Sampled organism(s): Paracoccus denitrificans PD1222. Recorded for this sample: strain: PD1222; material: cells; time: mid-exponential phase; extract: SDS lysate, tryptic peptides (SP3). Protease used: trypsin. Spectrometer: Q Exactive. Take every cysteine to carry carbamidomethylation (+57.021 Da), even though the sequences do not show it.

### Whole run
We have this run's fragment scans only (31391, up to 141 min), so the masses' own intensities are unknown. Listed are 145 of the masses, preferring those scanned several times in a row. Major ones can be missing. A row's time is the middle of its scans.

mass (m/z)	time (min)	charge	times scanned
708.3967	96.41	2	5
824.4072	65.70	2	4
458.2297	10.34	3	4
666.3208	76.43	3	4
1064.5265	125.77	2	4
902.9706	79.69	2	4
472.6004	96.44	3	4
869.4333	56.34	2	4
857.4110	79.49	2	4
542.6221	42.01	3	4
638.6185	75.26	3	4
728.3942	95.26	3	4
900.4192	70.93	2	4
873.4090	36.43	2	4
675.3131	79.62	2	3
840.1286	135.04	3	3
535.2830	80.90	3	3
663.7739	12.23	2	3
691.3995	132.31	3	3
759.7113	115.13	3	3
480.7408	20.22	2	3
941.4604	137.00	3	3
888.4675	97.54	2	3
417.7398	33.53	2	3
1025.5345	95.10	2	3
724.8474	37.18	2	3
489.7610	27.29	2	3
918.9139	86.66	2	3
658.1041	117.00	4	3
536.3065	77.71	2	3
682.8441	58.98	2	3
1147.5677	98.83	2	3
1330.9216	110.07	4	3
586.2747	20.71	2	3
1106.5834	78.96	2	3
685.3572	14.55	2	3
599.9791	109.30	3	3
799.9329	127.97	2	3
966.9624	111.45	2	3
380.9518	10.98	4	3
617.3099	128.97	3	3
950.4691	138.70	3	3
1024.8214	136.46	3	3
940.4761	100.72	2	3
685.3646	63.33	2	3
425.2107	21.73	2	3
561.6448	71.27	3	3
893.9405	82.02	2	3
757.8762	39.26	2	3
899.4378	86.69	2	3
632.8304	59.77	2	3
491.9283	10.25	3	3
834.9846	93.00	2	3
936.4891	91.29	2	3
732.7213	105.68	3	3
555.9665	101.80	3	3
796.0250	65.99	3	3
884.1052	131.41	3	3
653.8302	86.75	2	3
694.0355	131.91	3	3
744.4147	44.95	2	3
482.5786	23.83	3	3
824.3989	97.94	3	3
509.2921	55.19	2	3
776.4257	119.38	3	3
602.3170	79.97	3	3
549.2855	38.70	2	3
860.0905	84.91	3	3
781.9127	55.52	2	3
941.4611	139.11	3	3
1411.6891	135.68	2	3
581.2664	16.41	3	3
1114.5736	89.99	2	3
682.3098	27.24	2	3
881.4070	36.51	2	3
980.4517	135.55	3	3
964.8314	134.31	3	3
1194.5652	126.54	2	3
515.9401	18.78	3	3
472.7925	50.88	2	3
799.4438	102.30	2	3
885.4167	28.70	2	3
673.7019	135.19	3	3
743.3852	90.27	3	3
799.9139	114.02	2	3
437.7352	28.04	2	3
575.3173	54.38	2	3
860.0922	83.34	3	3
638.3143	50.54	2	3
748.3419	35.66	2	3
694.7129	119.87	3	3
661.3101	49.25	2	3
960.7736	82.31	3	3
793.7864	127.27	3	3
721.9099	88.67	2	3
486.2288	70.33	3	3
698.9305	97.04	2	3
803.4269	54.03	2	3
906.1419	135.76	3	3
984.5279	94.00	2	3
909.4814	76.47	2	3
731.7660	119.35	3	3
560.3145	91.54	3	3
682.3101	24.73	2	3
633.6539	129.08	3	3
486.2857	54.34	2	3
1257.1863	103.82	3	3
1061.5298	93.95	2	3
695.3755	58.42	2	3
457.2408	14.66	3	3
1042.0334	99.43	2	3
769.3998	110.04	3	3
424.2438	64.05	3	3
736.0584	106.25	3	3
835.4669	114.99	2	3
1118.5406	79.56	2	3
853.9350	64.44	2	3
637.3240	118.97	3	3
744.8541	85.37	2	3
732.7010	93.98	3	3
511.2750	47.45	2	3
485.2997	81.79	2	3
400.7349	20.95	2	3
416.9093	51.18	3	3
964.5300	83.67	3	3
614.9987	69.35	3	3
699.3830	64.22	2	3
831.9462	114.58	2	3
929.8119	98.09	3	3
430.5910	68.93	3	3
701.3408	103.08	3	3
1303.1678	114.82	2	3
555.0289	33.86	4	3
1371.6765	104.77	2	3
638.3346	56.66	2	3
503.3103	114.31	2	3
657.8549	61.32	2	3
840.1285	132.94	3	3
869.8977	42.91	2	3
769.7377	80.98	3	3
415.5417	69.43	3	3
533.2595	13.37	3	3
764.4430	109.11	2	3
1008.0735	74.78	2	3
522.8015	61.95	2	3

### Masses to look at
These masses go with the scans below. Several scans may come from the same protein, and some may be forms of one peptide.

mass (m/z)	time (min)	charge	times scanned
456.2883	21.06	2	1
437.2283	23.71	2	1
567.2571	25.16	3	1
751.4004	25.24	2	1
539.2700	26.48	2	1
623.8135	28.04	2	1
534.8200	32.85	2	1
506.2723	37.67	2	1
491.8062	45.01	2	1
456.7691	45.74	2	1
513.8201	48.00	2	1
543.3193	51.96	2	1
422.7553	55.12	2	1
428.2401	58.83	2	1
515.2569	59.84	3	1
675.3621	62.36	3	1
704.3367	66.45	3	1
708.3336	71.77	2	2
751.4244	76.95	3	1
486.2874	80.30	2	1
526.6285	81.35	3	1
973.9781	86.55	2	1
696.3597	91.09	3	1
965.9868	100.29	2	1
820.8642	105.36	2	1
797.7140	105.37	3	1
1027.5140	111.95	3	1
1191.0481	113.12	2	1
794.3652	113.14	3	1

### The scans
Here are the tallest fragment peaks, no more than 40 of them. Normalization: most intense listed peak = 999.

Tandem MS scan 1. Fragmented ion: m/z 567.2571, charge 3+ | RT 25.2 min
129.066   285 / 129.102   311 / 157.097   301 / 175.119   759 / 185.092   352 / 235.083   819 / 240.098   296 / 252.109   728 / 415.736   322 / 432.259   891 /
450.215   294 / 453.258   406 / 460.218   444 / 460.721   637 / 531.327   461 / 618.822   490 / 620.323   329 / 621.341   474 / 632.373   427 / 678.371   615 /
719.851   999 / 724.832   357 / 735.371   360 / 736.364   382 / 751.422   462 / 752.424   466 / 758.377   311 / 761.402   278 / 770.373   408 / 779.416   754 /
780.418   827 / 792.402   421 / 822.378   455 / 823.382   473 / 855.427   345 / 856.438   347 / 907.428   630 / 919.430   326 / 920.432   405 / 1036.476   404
Ion assignments:
mz,ion
175.119,y(1) +R
432.259,y(4) +SIG
531.327,y(5) +V
632.373,y(6) +T
792.402,y(7) +C
907.428,y(8) +D
1036.476,y(9) +E
724.832,y(13)++
252.109,b(2) +NH
235.083,b(2)-NH3
Interpretation: NHGAFHEDCTVSIGR, 0.99
Source protein: NADPH-dependent 7-cyano-7-deazaguanine reductase (queF, A1B9Q2)
Another precursor seems to contribute: RPQAPAGTPSDAVM(ox)QR [z=3] - y(3) 450.215, b(4) 453.258, y(5) 620.323, b(7) 678.371, b(8) 779.416, y(7) 822.378, y(8) 919.430

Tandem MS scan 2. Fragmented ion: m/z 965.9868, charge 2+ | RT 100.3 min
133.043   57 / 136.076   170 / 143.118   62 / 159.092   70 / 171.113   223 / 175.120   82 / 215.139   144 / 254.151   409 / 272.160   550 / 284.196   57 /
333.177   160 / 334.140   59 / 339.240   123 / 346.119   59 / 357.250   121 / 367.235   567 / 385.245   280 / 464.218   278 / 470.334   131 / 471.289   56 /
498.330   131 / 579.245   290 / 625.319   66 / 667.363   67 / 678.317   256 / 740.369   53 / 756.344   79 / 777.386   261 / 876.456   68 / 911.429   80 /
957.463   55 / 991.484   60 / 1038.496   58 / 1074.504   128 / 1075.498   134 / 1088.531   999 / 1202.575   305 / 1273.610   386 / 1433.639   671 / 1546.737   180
Ion assignments:
mz,ion
333.177,y(3) +GEK
464.218,y(4) +M
579.245,y(5) +D
678.317,y(6) +V
777.386,y(7) +V
876.456,y(8) +V
991.484,y(9) +D
1088.531,y(10) +P
1202.575,y(11) +N
1273.610,y(12) +A
1433.639,y(13) +C
1546.737,y(14) +L
171.113,b(2) +GL
272.160,b(3) +T
385.245,b(4) +L
498.330,b(5) +L
254.151,b(3)-H2O
367.235,b(4)-H2O
1038.496,b(10)-NH3
143.118,a(2)
357.250,a(4)
470.334,a(5)
957.463,prec-NH3++
215.139,int. LT
346.119,int. CAN
625.319,int. PDVVVD
133.043,immonium C(cam)
Interpretation: GLTLLCANPDVVVDMGEK, 0.99
Source protein: HAD-superfamily subfamily IIA hydrolase like protein (Pden_3660, A1B883)

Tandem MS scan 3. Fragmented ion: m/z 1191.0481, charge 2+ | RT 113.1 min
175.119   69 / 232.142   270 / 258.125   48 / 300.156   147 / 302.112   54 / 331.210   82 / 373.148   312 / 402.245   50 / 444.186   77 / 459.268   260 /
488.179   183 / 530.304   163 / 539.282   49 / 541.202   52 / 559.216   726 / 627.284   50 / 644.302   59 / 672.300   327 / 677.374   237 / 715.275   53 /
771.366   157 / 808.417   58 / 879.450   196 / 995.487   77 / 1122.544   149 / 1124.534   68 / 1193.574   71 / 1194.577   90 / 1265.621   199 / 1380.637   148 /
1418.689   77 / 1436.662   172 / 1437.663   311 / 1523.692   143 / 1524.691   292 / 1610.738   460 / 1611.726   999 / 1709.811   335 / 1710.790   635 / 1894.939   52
Ion assignments:
mz,ion
175.119,y(1) +R
232.142,y(2) +G
331.210,y(3) +V
402.245,y(4) +A
459.268,y(5) +G
530.304,y(6) +A
677.374,y(7) +F
808.417,y(8) +M
879.450,y(9) +A
1122.544,y(11) +QD
1193.574,y(12) +A
1436.662,y(15) +GDA
1523.692,y(16) +S
1610.738,y(17) +S
1709.811,y(18) +V
373.148,b(3) +DAW
488.179,b(4) +D
559.216,b(5) +A
672.300,b(6) +I
771.366,b(7) +V
1124.534,y(23)-H2O++
541.202,b(5)-H2O
644.302,a(6)
258.125,int. AW
300.156,int. DAI
302.112,int. WD
444.186,int. AWDA
1194.577,y(12) isotope
Interpretation: DAWDAIVSSGDAAQDAMFAGAVGR, 0.99
Source protein: HAD-superfamily subfamily IIA hydrolase like protein (Pden_3660, A1B883)

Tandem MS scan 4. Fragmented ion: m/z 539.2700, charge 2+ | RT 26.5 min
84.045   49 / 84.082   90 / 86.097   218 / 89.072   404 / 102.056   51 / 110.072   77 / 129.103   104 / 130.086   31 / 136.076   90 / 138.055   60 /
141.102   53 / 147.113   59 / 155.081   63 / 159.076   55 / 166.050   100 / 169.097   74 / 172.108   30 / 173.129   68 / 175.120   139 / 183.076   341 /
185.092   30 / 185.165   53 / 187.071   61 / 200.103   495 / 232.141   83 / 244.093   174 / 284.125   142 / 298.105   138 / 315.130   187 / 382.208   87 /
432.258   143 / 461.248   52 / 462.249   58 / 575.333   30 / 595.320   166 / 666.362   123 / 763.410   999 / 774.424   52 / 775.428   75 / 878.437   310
Ion assignments:
mz,ion
175.120,y(1) +R
232.141,y(2) +G
432.258,y(4) +SI
595.320,y(5) +Y
666.362,y(6) +A
763.410,y(7) +P
382.208,y(7)++
878.437,y(8) +D
200.103,b(2) +AQ
315.130,b(3) +D
183.076,b(2)-NH3
298.105,b(3)-NH3
172.108,a(2)
141.102,int. PA-CO
169.097,int. PA
244.093,int. QD
284.125,int. DPA
84.045,immonium Q-NH3
86.097,immonium L/I
136.076,immonium Y
Interpretation: AQDPAYSIGR, 0.99
Source protein: HAD-superfamily subfamily IIA hydrolase like protein (Pden_3660, A1B883)

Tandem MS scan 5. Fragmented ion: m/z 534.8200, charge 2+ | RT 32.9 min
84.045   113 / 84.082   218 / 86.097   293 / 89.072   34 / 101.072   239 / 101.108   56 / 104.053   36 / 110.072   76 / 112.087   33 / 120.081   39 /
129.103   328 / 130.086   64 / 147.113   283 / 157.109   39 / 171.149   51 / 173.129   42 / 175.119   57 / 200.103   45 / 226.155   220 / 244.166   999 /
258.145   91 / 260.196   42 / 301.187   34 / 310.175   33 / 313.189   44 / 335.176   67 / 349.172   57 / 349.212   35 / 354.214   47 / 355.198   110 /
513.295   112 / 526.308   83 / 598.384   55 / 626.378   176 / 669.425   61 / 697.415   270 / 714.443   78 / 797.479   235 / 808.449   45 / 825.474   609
Ion assignments:
mz,ion
147.113,y(1) +K
244.166,y(2) +P
513.295,b(4)
626.378,b(5) +I
697.415,b(6) +A
349.212,b(6)++
825.474,b(7) +Q
129.103,y(1)-H2O
130.086,y(1)-NH3
226.155,y(2)-H2O
354.214,y(3)-H2O
355.198,y(3)-NH3
808.449,b(7)-NH3
598.384,a(5)
669.425,a(6)
797.479,a(7)
526.308,prec-NH3++
200.103,int. AQ
313.189,int. IAQ
84.045,immonium Q-NH3
84.082,immonium K-NH3
86.097,immonium L/I
101.072,immonium Q
101.108,immonium K
112.087,immonium R-NH3
Interpretation: RVWAIAQPK, 0.99
Source protein: HAD-superfamily subfamily IIA hydrolase like protein (Pden_3660, A1B883)

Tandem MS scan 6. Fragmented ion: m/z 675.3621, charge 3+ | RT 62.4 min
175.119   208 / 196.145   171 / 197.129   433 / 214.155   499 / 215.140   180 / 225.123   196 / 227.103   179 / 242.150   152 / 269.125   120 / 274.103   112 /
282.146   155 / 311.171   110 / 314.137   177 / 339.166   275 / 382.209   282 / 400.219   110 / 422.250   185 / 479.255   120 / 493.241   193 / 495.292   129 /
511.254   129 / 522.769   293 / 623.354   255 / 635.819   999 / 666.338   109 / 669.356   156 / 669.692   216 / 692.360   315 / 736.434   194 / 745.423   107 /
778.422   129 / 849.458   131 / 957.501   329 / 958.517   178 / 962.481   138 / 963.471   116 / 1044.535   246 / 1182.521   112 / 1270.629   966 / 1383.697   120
Ion assignments:
mz,ion
175.119,y(1) +R
745.423,y(6)
957.501,y(8) +PD
479.255,y(8)++
1044.535,y(9) +S
522.769,y(9)++
1270.629,y(11) +PE
635.819,y(11)++
692.360,y(12)++ +L
242.150,b(2) +QL
400.219,y(3)-NH3
225.123,b(2)-NH3
282.146,b(3)-NH3
339.166,b(4)-NH3
511.254,b(6)-NH3
623.354,b(7)-H2O
736.434,b(8)-H2O
214.155,a(2)
669.356,prec-H2O+++
669.692,prec-NH3+++
197.129,int. TL-H2O
215.140,int. TL
227.103,int. PE
314.137,int. PES
Interpretation: QLGGATLLPESPDKAELER, 0.90
Source protein: NADPH-dependent 7-cyano-7-deazaguanine reductase (queF, A1B9Q2)

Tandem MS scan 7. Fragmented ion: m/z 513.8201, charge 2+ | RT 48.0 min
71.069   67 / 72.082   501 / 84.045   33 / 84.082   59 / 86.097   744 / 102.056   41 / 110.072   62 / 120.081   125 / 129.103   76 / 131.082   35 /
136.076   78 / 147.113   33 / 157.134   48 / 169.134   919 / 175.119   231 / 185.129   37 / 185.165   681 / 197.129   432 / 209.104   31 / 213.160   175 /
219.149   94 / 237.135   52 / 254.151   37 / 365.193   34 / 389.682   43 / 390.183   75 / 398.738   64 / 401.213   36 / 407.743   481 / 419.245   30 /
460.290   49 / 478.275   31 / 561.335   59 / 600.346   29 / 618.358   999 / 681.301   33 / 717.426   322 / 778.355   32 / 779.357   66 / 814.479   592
Ion assignments:
mz,ion
175.119,y(1) +R
460.290,y(4) +TAL
561.335,y(5) +T
618.358,y(6) +G
717.426,y(7) +V
814.479,y(8) +P
407.743,y(8)++
213.160,b(2) +VI
600.346,y(6)-H2O
398.738,y(8)-H2O++
185.165,a(2)
157.134,int. AL-CO
169.134,int. PV-CO
185.129,int. AL
197.129,int. PV
254.151,int. PVG
72.082,immonium V
86.097,immonium L/I
Interpretation: VIPVGTTALR, 0.99
Source protein: S-adenosylmethionine:tRNA ribosyltransferase-isomerase (queA, A1AZN2)

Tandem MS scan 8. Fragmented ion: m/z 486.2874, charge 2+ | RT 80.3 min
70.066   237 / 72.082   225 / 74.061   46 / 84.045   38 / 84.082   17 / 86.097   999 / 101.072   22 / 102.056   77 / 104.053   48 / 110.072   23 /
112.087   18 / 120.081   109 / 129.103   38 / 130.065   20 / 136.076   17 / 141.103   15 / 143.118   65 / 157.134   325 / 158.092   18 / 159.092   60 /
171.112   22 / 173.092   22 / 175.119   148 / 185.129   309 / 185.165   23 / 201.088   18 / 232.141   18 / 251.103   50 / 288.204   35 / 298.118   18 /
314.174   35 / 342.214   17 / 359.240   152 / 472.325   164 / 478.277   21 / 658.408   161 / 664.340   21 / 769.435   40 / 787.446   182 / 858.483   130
Ion assignments:
mz,ion
175.119,y(1) +R
288.204,y(2) +L
359.240,y(3) +A
472.325,y(4) +L
658.408,y(5) +W
787.446,y(6) +E
858.483,y(7) +A
185.129,b(2) +LA
314.174,b(3) +E
158.092,y(1)-NH3
342.214,y(3)-NH3
769.435,y(6)-H2O
157.134,a(2)
173.092,int. AE-CO
201.088,int. AE
84.045,immonium E-H2O
86.097,immonium L/I
102.056,immonium E
112.087,immonium R-NH3
159.092,immonium W
Interpretation: LAEWLALR, 0.99
Source protein: HAD-superfamily subfamily IIA hydrolase like protein (Pden_3660, A1B883)

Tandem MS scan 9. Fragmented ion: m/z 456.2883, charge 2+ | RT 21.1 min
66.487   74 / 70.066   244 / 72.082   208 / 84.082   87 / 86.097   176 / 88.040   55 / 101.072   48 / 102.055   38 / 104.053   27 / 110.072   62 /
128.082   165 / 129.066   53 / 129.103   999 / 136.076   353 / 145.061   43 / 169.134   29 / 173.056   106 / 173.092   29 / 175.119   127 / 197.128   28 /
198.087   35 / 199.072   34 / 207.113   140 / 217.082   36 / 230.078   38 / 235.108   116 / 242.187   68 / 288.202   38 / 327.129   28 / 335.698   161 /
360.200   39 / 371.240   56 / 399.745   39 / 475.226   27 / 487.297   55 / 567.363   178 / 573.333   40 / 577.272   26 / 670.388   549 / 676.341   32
Ion assignments:
mz,ion
175.119,y(1) +R
288.202,y(2) +I
573.333,y(5) +GEV
670.388,y(6) +P
335.698,y(6)++
399.745,y(7)++ +K
242.187,b(2) +LK
70.066,immonium P
72.082,immonium V
84.082,immonium K-NH3
86.097,immonium L/I
102.055,immonium E
Interpretation: LKPGEVIR, 0.98
Source protein: S-adenosylmethionine:tRNA ribosyltransferase-isomerase (queA, A1AZN2)

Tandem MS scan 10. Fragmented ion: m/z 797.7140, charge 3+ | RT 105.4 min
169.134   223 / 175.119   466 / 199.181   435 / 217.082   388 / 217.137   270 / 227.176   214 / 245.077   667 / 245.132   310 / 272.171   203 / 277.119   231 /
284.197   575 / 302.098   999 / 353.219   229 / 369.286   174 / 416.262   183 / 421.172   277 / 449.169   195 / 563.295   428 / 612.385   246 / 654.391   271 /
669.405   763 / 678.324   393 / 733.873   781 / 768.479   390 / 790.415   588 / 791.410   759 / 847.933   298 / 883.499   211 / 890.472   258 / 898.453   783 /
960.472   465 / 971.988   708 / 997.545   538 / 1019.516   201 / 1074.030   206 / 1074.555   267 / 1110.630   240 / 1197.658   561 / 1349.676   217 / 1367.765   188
Ion assignments:
mz,ion
175.119,y(1) +R
654.391,y(6)
733.873,y(12)++
790.415,y(13)++ +I
847.933,y(14)++ +D
898.453,y(15)++ +T
971.988,y(16)++ +F
1074.030,y(18)++ +GF
245.077,b(2) +DE
302.098,b(3) +G
449.169,b(4) +F
217.082,a(2)
421.172,a(4)
Interpretation: DEGFFTDIPEEWRDAPPITR, 0.90
Source protein: HAD-superfamily subfamily IIA hydrolase like protein (Pden_3660, A1B883)

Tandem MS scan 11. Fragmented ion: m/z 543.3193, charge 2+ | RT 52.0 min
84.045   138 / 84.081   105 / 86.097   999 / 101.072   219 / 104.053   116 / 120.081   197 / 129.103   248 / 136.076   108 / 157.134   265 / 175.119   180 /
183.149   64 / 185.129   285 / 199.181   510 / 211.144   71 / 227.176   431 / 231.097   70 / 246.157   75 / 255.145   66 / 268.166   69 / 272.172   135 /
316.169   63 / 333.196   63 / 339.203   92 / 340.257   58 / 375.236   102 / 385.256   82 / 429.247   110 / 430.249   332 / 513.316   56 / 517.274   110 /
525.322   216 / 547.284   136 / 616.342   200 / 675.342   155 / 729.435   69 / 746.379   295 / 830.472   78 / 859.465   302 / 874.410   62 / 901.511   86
Ion assignments:
mz,ion
175.119,y(1) +R
375.236,y(3) +SI
547.284,y(5) +GD
675.342,y(6) +Q
746.379,y(7) +A
859.465,y(8) +L
227.176,b(2) +LL
340.257,b(3) +L
199.181,a(2)
157.134,int. LA-CO
185.129,int. LA
84.045,immonium Q-NH3
86.097,immonium L/I
101.072,immonium Q
Interpretation: LLLAQGDSIR, 0.99
Source protein: S-adenosylmethionine:tRNA ribosyltransferase-isomerase (queA, A1AZN2)

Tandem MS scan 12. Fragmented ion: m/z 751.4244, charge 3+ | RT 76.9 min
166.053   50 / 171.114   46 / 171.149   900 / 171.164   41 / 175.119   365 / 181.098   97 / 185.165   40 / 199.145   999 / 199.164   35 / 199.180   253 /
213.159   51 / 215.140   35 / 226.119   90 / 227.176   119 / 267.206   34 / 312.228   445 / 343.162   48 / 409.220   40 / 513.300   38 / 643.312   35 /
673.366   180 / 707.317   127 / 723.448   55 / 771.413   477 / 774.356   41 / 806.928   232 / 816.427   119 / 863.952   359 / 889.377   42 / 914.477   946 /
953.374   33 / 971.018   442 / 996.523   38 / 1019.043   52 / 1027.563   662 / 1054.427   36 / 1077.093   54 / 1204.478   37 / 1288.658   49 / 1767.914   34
Ion assignments:
mz,ion
175.119,y(1) +R
673.366,y(6)
1288.658,y(11)
771.413,y(13)++ +PR
806.928,y(14)++ +A
863.952,y(15)++ +N
914.477,y(16)++ +T
971.018,y(17)++ +L
1027.563,y(18)++ +L
1077.093,y(19)++ +V
199.145,b(2) +VV
312.228,b(3) +L
1019.043,y(18)-NH3++
171.149,a(2)
171.114,int. VA
185.165,int. VL-CO
199.180,int. LL-CO
213.159,int. VL
215.140,int. LT
226.119,int. PQ
227.176,int. LL
Interpretation: VVLLTNAPRPQQYVAAQLDR, 0.99
Source protein: HAD-superfamily subfamily IIA hydrolase like protein (Pden_3660, A1B883)

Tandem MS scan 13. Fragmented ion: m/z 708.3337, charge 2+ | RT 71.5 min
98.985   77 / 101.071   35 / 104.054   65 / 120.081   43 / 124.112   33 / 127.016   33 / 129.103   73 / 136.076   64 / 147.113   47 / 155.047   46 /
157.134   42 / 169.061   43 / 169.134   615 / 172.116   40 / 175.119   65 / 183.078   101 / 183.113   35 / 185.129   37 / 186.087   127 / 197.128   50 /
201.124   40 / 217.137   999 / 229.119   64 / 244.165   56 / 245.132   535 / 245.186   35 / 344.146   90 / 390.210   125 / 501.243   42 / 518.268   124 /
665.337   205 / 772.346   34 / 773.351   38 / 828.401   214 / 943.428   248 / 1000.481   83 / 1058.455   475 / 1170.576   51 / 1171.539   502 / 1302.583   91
Ion assignments:
mz,ion
175.119,y(1) +R
390.210,y(4) +GGT
518.268,y(5) +Q
665.337,y(6) +F
828.401,y(7) +Y
943.428,y(8) +D
1058.455,y(9) +D
1171.539,y(10) +I
1302.583,y(11) +M
245.132,b(2) +IM
501.243,y(5)-NH3
217.137,a(2)
186.087,int. QG
201.124,int. ID-CO
229.119,int. ID
344.146,int. IDD
101.071,immonium Q
104.054,immonium M
120.081,immonium F
136.076,immonium Y
Interpretation: IMIDDYFQGGTR, 0.99
Source protein: Succinate dehydrogenase hydrophobic membrane anchor subunit (sdhD, Q59660)

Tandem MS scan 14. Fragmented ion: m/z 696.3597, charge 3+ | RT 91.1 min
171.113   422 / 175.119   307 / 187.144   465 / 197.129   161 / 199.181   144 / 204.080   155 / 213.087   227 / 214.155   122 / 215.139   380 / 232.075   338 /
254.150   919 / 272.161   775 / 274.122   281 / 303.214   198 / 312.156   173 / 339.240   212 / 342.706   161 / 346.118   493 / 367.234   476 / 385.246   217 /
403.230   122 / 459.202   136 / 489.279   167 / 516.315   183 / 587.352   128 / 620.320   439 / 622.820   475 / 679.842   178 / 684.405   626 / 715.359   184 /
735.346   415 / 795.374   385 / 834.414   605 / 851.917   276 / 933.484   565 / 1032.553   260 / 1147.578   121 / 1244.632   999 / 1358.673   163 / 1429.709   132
Compared with scan 2, this peptide measures about 156.10 Da heavier. The peaks in common include scan 2's b(2), b(3) and b(4). Moved by the same mass: scan 2's y(3) to 489.279 (y(4) here), y(4) to 620.320 (y(5) here), y(5) to 735.346 (y(6) here), y(6) to 834.414 (y(7) here), y(7) to 933.484 (y(8) here).
Ion assignments:
mz,ion
175.119,y(1) +R
303.214,y(2) +K
489.279,y(4) +GE
620.320,y(5) +M
735.346,y(6) +D
834.414,y(7) +V
933.484,y(8) +V
1032.553,y(9) +V
1147.578,y(10) +D
1244.632,y(11) +P
622.820,y(11)++
1358.673,y(12) +N
679.842,y(12)++
1429.709,y(13) +A
715.359,y(13)++
795.374,y(14)++ +C
851.917,y(15)++ +L
171.113,b(2) +GL
272.161,b(3) +T
385.246,b(4) +L
254.150,b(3)-H2O
367.234,b(4)-H2O
187.144,int. LT-CO
197.129,int. LT-H2O
204.080,int. CA-CO
213.087,int. PD
215.139,int. LT
232.075,int. CA
274.122,int. LC
312.156,int. PDV
346.118,int. CAN
459.202,int. LCAN
Interpretation: GLTLLCANPDVVVDMGEKR, 0.99
Source protein: HAD-superfamily subfamily IIA hydrolase like protein (Pden_3660, A1B883)

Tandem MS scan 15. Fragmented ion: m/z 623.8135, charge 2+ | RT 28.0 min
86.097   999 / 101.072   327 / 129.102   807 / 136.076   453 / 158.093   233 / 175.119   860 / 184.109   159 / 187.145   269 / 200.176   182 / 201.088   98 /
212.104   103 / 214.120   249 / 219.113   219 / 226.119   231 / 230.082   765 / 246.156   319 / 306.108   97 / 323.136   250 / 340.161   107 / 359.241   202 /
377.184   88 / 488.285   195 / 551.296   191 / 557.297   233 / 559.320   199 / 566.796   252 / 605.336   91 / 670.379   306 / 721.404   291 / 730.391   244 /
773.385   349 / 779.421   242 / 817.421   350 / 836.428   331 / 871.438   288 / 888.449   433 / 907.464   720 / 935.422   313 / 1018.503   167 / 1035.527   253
Ion assignments:
mz,ion
175.119,y(1) +R
551.296,y(4) +YNV
721.404,y(6) +VA
836.428,y(7) +D
907.464,y(8) +A
1035.527,y(9) +Q
566.796,y(10)++ +P
212.104,b(2) +NP
340.161,b(3) +Q
158.093,y(1)-NH3
1018.503,y(9)-NH3
323.136,b(3)-NH3
184.109,a(2)
377.184,int. YNV
101.072,immonium Q
136.076,immonium Y
Interpretation: NPQADVAYNVR, 0.99
Source protein: NADPH-dependent 7-cyano-7-deazaguanine reductase (queF, A1B9Q2)

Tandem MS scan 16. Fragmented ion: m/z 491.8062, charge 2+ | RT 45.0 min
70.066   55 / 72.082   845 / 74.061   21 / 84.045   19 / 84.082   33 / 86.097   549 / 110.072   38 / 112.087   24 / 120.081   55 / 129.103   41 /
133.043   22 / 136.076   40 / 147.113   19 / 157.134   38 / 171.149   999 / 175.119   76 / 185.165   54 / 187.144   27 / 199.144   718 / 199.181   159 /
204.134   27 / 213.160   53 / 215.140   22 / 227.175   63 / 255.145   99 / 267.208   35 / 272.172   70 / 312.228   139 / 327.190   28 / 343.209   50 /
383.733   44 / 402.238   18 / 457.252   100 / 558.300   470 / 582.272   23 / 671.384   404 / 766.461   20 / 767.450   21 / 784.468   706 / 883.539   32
Against scan 12, the neutral mass is about 1269.65 Da lighter. The peaks in common include that scan's b(2), b(3) and y(1).
Ion assignments:
mz,ion
175.119,y(1) +R
272.172,y(2) +P
343.209,y(3) +A
457.252,y(4) +N
558.300,y(5) +T
671.384,y(6) +L
784.468,y(7) +L
883.539,y(8) +V
199.144,b(2) +VV
312.228,b(3) +L
255.145,y(2)-NH3
327.190,y(6)-H2O++
766.461,y(7)-H2O
383.733,y(7)-H2O++
171.149,a(2)
185.165,int. VL-CO
187.144,int. LT-CO
199.181,int. LL-CO
213.160,int. VL
215.140,int. LT
227.175,int. LL
70.066,immonium P
72.082,immonium V
74.061,immonium T
86.097,immonium L/I
112.087,immonium R-NH3
Interpretation: VVLLTNAPR, 0.99
Source protein: HAD-superfamily subfamily IIA hydrolase like protein (Pden_3660, A1B883)

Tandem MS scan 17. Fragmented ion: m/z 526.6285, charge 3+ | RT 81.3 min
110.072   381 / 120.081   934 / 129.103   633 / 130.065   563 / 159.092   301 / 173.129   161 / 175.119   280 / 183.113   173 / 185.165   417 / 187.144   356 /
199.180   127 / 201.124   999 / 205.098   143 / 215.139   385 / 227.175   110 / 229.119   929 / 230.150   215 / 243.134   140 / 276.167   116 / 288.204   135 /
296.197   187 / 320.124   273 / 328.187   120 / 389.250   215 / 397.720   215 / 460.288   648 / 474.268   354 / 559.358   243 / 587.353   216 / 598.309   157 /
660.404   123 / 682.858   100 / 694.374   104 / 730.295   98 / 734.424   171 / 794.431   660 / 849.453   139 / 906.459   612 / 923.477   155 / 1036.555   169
Ion assignments:
mz,ion
598.309,y(5)
794.431,y(7) +PV
397.720,y(7)++
923.477,y(8) +E
1036.555,y(9) +L
229.119,b(2) +VE
328.187,b(3) +V
129.103,y(1)-H2O
201.124,a(2)
110.072,immonium H
159.092,immonium W
Interpretation: VEVTLLEPVAHGWK, 0.90
Source protein: S-adenosylmethionine:tRNA ribosyltransferase-isomerase (queA, A1AZN2)
Another precursor seems to contribute: NMEHFAWTVALTR [z=3] - y(1) 175.119, y(2) 276.167, y(3) 389.250, y(4) 460.288, y(5) 559.358, y(6) 660.404, b(6) 730.295

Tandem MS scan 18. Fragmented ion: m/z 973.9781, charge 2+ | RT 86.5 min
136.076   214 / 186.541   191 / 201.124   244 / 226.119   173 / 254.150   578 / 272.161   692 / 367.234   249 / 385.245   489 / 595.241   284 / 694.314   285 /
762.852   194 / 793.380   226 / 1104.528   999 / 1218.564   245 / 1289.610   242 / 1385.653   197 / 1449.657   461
Compared with scan 2, this peptide measures about 15.98 Da heavier. The peaks in common include that scan's b(3) and b(4). Moved by the same mass: that scan's y(5) to 595.241, y(6) to 694.314, y(7) to 793.380, y(10) to 1104.528, y(11) to 1218.564.
Ion assignments:
mz,ion
595.241,y(5)
694.314,y(6) +V
793.380,y(7) +V
1104.528,y(10) +PDV
1218.564,y(11) +N
1289.610,y(12) +A
272.161,b(3) +GLT
385.245,b(4) +L
254.150,b(3)-H2O
367.234,b(4)-H2O
Interpretation: GLTLLCANPDVVVDM(ox)GEK, 0.99
Source protein: HAD-superfamily subfamily IIA hydrolase like protein (Pden_3660, A1B883)

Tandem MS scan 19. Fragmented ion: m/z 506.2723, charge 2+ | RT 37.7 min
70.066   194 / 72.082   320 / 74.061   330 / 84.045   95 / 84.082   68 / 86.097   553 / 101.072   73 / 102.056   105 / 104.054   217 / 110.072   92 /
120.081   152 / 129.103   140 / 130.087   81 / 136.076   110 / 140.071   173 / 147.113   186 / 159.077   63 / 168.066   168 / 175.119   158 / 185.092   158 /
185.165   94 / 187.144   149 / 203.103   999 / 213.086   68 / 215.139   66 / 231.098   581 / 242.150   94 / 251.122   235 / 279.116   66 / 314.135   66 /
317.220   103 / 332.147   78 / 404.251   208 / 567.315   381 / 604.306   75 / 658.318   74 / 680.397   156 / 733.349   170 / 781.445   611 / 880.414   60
Ion assignments:
mz,ion
147.113,y(1) +K
317.220,y(3) +GL
404.251,y(4) +S
567.315,y(5) +Y
680.397,y(6) +I
781.445,y(7) +T
231.098,b(2) +TE
332.147,b(3) +T
129.103,y(1)-H2O
130.087,y(1)-NH3
213.086,b(2)-H2O
314.135,b(3)-H2O
74.061,a(1)
203.103,a(2)
187.144,int. TI-CO
215.139,int. TI
84.045,immonium E-H2O
84.082,immonium K-NH3
86.097,immonium L/I
102.056,immonium E
136.076,immonium Y
Interpretation: TETIYSGLK, 0.99
Source protein: NADPH-dependent 7-cyano-7-deazaguanine reductase (queF, A1B9Q2)

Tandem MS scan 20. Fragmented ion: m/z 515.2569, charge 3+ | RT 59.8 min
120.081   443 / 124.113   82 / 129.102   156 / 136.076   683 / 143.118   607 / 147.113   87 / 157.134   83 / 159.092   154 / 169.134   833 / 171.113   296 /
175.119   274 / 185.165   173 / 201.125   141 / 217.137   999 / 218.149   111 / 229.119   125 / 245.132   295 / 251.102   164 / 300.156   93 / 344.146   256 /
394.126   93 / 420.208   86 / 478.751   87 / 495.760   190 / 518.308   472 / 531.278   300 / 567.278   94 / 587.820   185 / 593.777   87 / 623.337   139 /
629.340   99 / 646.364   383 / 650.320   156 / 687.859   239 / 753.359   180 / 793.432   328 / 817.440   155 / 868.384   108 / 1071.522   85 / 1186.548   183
Against scan 13, the neutral mass is about 128.10 Da heavier. The peaks in common include scan 13's b(2). Shifted by that mass: that scan's y(4) to 518.308 (y(5) here), y(5) to 646.364 (y(6) here), y(6) to 793.432 (y(7) here), y(8) to 1071.522 (y(9) here), y(9) to 1186.548 (y(10) here).
Ion assignments:
mz,ion
147.113,y(1) +K
518.308,y(5)
646.364,y(6) +Q
793.432,y(7) +F
478.751,y(8)++ +Y
1071.522,y(9) +D
1186.548,y(10) +D
593.777,y(10)++
650.320,y(11)++ +I
245.132,b(2) +IM
129.102,y(1)-H2O
629.340,y(6)-NH3
217.137,a(2)
201.125,int. ID-CO
229.119,int. ID
344.146,int. IDD
394.126,int. DDY
120.081,immonium F
136.076,immonium Y
Interpretation: IMIDDYFQGGTRK, 0.99
Source protein: Succinate dehydrogenase hydrophobic membrane anchor subunit (sdhD, Q59660)

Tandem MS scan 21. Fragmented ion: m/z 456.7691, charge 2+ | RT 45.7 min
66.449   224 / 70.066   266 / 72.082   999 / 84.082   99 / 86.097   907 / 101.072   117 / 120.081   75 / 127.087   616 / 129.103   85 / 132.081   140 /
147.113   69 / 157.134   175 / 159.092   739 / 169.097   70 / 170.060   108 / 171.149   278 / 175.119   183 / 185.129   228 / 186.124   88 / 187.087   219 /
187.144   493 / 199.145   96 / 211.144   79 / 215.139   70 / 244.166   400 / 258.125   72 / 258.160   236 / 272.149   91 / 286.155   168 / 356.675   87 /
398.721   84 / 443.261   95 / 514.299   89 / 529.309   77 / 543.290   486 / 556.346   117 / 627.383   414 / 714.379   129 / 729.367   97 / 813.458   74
Ion assignments:
mz,ion
147.113,y(1) +K
244.166,y(2) +P
443.261,y(4) +AQ
556.346,y(5) +I
627.383,y(6) +A
813.458,y(7) +W
286.155,b(2) +VW
129.103,y(1)-H2O
398.721,y(7)-NH3++
258.160,a(2)
157.134,int. AI-CO
185.129,int. AI
258.125,int. WA
70.066,immonium P
72.082,immonium V
84.082,immonium K-NH3
86.097,immonium L/I
101.072,immonium Q
159.092,immonium W
Interpretation: VWAIAQPK, 0.99
Source protein: HAD-superfamily subfamily IIA hydrolase like protein (Pden_3660, A1B883)

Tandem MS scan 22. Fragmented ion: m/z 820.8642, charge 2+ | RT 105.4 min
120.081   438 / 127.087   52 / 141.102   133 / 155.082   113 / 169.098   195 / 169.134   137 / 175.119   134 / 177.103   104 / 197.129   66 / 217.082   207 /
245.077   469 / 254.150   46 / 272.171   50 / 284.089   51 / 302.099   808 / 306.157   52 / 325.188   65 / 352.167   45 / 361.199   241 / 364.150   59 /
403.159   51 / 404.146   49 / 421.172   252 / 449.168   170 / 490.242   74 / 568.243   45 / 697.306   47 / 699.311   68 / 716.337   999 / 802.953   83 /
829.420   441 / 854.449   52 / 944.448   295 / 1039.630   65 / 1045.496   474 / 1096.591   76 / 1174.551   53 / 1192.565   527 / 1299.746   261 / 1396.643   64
Compared with scan 10, this peptide measures about 750.41 Da lighter. Recurring here: that scan's b(2), b(3), b(4) and y(1).
Ion assignments:
mz,ion
175.119,y(1) +R
361.199,y(2) +W
490.242,y(3) +E
716.337,y(5) +PE
829.420,y(6) +I
944.448,y(7) +D
1045.496,y(8) +T
1192.565,y(9) +F
1396.643,y(11) +GF
245.077,b(2) +DE
302.099,b(3) +G
449.168,b(4) +F
699.311,y(5)-NH3
1174.551,y(9)-H2O
284.089,b(3)-H2O
217.082,a(2)
421.172,a(4)
352.167,int. GFF
364.150,int. FTD
120.081,immonium F
Interpretation: DEGFFTDIPEEWR, 0.99
Source protein: HAD-superfamily subfamily IIA hydrolase like protein (Pden_3660, A1B883)

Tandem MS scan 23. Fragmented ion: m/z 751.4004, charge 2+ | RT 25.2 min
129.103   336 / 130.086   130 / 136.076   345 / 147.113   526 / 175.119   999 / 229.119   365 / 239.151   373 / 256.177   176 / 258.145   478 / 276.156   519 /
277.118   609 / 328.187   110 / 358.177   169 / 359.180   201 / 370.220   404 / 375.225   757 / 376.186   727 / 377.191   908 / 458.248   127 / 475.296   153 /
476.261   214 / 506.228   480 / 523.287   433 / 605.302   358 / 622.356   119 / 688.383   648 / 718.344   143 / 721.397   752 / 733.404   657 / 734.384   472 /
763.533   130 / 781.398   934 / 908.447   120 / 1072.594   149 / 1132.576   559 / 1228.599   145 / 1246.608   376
Ion assignments:
mz,ion
175.119,y(1) +R
721.397,y(6)
1132.576,y(10)
1246.608,y(11) +N
256.177,b(2) +VR
370.220,b(3) +N
781.398,b(7)
476.261,b(9)++ +VA
1228.599,b(11) +YN
605.302,y(5)-NH3
239.151,b(2)-NH3
136.076,immonium Y
Interpretation: VRNPQADVAYNVR, 0.99
Source protein: NADPH-dependent 7-cyano-7-deazaguanine reductase (queF, A1B9Q2)

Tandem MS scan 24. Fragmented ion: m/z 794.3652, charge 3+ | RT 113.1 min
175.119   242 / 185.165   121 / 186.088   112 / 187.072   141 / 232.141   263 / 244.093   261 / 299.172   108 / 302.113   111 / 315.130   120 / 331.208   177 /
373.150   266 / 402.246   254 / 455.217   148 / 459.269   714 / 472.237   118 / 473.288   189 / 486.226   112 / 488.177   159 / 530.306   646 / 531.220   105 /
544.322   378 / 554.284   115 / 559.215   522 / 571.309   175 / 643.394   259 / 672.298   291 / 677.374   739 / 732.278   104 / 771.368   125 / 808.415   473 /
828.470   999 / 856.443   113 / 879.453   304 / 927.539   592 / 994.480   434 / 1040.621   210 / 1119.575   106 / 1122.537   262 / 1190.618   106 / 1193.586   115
Same neutral mass as scan 3, at another charge and at about the same time. Shared peaks include that scan's y(3), y(4), y(5), y(6), y(7), y(8), y(9) and y(11).
Ion assignments:
mz,ion
175.119,y(1) +R
232.141,y(2) +G
331.208,y(3) +V
402.246,y(4) +A
459.269,y(5) +G
530.306,y(6) +A
677.374,y(7) +F
808.415,y(8) +M
879.453,y(9) +A
994.480,y(10) +D
1122.537,y(11) +Q
187.072,b(2) +DA
373.150,b(3) +W
488.177,b(4) +D
559.215,b(5) +A
672.298,b(6) +I
771.368,b(7) +V
531.220,a(5)
244.093,int. QD
299.172,int. AGAV
302.113,int. WD
315.130,int. AQD
Interpretation: DAWDAIVSSGDAAQDAMFAGAVGR, 0.99
Source protein: HAD-superfamily subfamily IIA hydrolase like protein (Pden_3660, A1B883)
Another precursor seems to contribute: QTEIVVEGIDQQLVGQVAANIR [z=3] - b(4) 472.237, y(5) 544.322, b(5) 571.309, y(6) 643.394, y(8) 828.470, b(8) 856.443, y(9) 927.539, y(10) 1040.621

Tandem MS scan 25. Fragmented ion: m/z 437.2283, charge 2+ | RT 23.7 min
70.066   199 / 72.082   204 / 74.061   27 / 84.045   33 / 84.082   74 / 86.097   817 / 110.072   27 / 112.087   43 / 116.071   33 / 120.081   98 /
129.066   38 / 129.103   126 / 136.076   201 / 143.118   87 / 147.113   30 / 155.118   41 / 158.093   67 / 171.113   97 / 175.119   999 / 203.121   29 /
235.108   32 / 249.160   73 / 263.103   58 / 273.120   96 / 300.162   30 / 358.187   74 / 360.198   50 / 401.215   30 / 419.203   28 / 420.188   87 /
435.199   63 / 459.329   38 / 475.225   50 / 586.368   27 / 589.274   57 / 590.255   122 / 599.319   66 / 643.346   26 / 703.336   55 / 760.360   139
Ion assignments:
mz,ion
175.119,y(1) +R
360.198,y(3) +NA
475.225,y(4) +D
590.255,y(5) +D
703.336,y(6) +L
760.360,y(7) +G
171.113,b(2) +LG
158.093,y(1)-NH3
143.118,a(2)
86.097,immonium L/I
112.087,immonium R-NH3
Interpretation: LGLDDNAR, 0.90
Source protein: HAD-superfamily subfamily IIA hydrolase like protein (Pden_3660, A1B883)

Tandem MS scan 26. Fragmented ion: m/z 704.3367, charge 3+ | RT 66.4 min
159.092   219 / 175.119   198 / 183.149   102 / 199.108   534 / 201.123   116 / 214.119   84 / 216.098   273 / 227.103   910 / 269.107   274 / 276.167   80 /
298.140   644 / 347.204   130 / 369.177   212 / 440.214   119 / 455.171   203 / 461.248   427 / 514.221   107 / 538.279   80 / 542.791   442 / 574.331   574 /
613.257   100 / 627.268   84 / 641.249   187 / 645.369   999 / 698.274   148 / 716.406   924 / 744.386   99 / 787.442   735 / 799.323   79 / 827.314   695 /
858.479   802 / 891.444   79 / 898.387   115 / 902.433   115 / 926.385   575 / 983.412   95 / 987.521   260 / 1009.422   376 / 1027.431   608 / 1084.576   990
Ion assignments:
mz,ion
175.119,y(1) +R
276.167,y(2) +T
347.204,y(3) +A
461.248,y(4) +N
574.331,y(5) +I
645.369,y(6) +A
716.406,y(7) +A
787.442,y(8) +A
858.479,y(9) +A
987.521,y(10) +E
1084.576,y(11) +P
542.791,y(11)++
269.107,b(2) +MH
455.171,b(4) +GE
641.249,b(5) +W
698.274,b(6) +G
827.314,b(7) +E
926.385,b(8) +V
1027.431,b(9) +T
514.221,b(9)++
627.268,b(11)++ +PE
1009.422,b(9)-H2O
613.257,a(5)
799.323,a(7)
898.387,a(8)
199.108,int. TP
201.123,int. VT
214.119,int. AAA
227.103,int. PE
298.140,int. PEA
369.177,int. PEAA
440.214,int. PEAAA
159.092,immonium W
Interpretation: MHGEWGEVTPEAAAAINATR, 0.99
Source protein: S-adenosylmethionine:tRNA ribosyltransferase-isomerase (queA, A1AZN2)

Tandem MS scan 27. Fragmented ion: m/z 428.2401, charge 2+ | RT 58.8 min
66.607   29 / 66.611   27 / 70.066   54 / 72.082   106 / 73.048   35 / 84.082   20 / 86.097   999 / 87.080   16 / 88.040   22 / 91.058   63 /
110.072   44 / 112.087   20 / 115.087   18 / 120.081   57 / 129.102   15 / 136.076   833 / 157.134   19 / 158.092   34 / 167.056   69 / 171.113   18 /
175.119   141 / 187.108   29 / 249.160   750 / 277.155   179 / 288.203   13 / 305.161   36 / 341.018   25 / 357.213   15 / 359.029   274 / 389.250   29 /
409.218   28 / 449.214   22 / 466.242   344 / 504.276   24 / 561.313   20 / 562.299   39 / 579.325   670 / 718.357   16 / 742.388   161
Ion assignments:
mz,ion
175.119,y(1) +R
409.218,y(3) +SF
466.242,y(4) +G
579.325,y(5) +L
742.388,y(6) +Y
277.155,b(2) +LY
158.092,y(1)-NH3
305.161,y(2)-NH3
449.214,y(4)-NH3
561.313,y(5)-H2O
562.299,y(5)-NH3
249.160,a(2)
171.113,int. LG
86.097,immonium L/I
112.087,immonium R-NH3
120.081,immonium F
136.076,immonium Y
Interpretation: LYLGSFR, 0.99
Source protein: NADPH-dependent 7-cyano-7-deazaguanine reductase (queF, A1B9Q2)

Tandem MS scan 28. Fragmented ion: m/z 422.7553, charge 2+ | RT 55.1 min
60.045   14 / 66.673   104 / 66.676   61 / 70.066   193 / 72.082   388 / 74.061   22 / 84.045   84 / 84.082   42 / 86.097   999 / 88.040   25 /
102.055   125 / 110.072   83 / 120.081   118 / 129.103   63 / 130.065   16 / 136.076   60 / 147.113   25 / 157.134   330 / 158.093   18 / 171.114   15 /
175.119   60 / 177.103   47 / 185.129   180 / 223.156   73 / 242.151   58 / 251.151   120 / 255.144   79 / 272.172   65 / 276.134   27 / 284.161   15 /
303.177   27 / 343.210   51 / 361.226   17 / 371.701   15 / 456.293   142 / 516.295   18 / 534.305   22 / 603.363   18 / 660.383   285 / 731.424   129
Ion assignments:
mz,ion
175.119,y(1) +R
272.172,y(2) +P
343.210,y(3) +A
456.293,y(4) +L
603.363,y(5) +F
660.383,y(6) +G
731.424,y(7) +A
185.129,b(2) +LA
242.151,b(3) +G
158.093,y(1)-NH3
255.144,y(2)-NH3
157.134,a(2)
276.134,int. AGF
70.066,immonium P
86.097,immonium L/I
120.081,immonium F
Interpretation: LAGFLAPR, 0.99
Source protein: NADPH-dependent 7-cyano-7-deazaguanine reductase (queF, A1B9Q2)

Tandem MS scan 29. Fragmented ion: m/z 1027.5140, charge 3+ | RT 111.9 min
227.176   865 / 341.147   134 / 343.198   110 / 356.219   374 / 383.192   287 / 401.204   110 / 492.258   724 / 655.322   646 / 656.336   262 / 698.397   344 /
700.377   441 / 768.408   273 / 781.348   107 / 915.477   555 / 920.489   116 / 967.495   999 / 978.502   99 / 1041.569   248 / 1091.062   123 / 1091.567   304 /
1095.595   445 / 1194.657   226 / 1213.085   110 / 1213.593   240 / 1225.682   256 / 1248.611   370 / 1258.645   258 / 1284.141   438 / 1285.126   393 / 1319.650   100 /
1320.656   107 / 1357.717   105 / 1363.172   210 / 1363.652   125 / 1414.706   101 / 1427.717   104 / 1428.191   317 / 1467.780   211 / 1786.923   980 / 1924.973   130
Ion assignments:
mz,ion
492.258,y(4)
655.322,y(5) +Y
768.408,y(6) +I
915.477,y(7) +F
1258.645,y(10) +TEI
1357.717,y(11) +V
1786.923,y(15)
1091.062,y(19)++
1213.085,y(21)++ +ED
1248.611,y(22)++ +A
1284.141,y(23)++ +A
1319.650,y(24)++ +A
1363.172,y(25)++ +S
227.176,b(2) +LI
356.219,b(3) +E
401.204,int. IESA
1091.567,y(19)++ isotope
1213.593,y(21)++ isotope
Interpretation: LIESAAAEDGTVHPFQGVTEIFIYPGYR, 0.99
Source protein: S-adenosylmethionine:tRNA ribosyltransferase-isomerase (queA, A1AZN2)

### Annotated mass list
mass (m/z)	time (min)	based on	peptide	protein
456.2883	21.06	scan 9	LKPGEVIR	queA
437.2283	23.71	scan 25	LGLDDNAR	HAD-superfamily subfamily IIA hydrolase like protein (A1B883)
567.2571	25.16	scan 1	NHGAFHEDCTVSIGR	queF
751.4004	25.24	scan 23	VRNPQADVAYNVR	queF
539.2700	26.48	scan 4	AQDPAYSIGR	HAD-superfamily subfamily IIA hydrolase like protein (A1B883)
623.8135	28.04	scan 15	NPQADVAYNVR	queF
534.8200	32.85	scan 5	RVWAIAQPK	HAD-superfamily subfamily IIA hydrolase like protein (A1B883)
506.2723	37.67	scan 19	TETIYSGLK	queF
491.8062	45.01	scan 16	VVLLTNAPR	HAD-superfamily subfamily IIA hydrolase like protein (A1B883)
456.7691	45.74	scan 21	VWAIAQPK	HAD-superfamily subfamily IIA hydrolase like protein (A1B883)
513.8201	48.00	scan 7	VIPVGTTALR	queA
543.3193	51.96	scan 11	LLLAQGDSIR	queA
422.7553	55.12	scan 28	LAGFLAPR	queF
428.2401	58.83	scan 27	LYLGSFR	queF
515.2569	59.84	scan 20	IMIDDYFQGGTRK	sdhD
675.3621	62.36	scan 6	QLGGATLLPESPDKAELER	queF
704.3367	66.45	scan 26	MHGEWGEVTPEAAAAINATR	queA
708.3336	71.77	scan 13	IMIDDYFQGGTR	sdhD
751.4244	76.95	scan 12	VVLLTNAPRPQQYVAAQLDR	HAD-superfamily subfamily IIA hydrolase like protein (A1B883)
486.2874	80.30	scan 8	LAEWLALR	HAD-superfamily subfamily IIA hydrolase like protein (A1B883)
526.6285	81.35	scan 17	VEVTLLEPVAHGWK	queA
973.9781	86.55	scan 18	GLTLLCANPDVVVDM(ox)GEK	HAD-superfamily subfamily IIA hydrolase like protein (A1B883)
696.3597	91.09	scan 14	GLTLLCANPDVVVDMGEKR	HAD-superfamily subfamily IIA hydrolase like protein (A1B883)
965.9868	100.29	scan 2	GLTLLCANPDVVVDMGEK	HAD-superfamily subfamily IIA hydrolase like protein (A1B883)
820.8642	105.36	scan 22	DEGFFTDIPEEWR	HAD-superfamily subfamily IIA hydrolase like protein (A1B883)
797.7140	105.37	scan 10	DEGFFTDIPEEWRDAPPITR	HAD-superfamily subfamily IIA hydrolase like protein (A1B883)
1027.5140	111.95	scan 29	LIESAAAEDGTVHPFQGVTEIFIYPGYR	queA
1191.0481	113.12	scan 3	DAWDAIVSSGDAAQDAMFAGAVGR	HAD-superfamily subfamily IIA hydrolase like protein (A1B883)
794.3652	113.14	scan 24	DAWDAIVSSGDAAQDAMFAGAVGR	HAD-superfamily subfamily IIA hydrolase like protein (A1B883)

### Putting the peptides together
- Scans 1, 6, 15, 19, 23, 27 and 28: 7 peptides of NADPH-dependent 7-cyano-7-deazaguanine reductase (queF, A1B9Q2). These scans cover residues 2-42, 81-102 and 104-111 of its 154 residues.
- Scans 2, 3, 4, 5, 8, 10, 12, 14, 16, 18, 21, 22, 24 and 25: 12 peptides of HAD-superfamily subfamily IIA hydrolase like protein (Pden_3660, A1B883). These scans cover residues 50-69, 75-127, 163-181, 217-224 and 270-287 of its 289 residues.
- Scans 7, 9, 11, 17, 26 and 29: 6 peptides of S-adenosylmethionine:tRNA ribosyltransferase-isomerase (queA, A1AZN2). These scans cover residues 36-45, 91-104, 113-120, 238-257 and 263-300 of its 359 residues.
- Scans 13 and 20: 2 peptides of Succinate dehydrogenase hydrophobic membrane anchor subunit (sdhD, Q59660). These scans cover residues 85-97 of its 129 residues.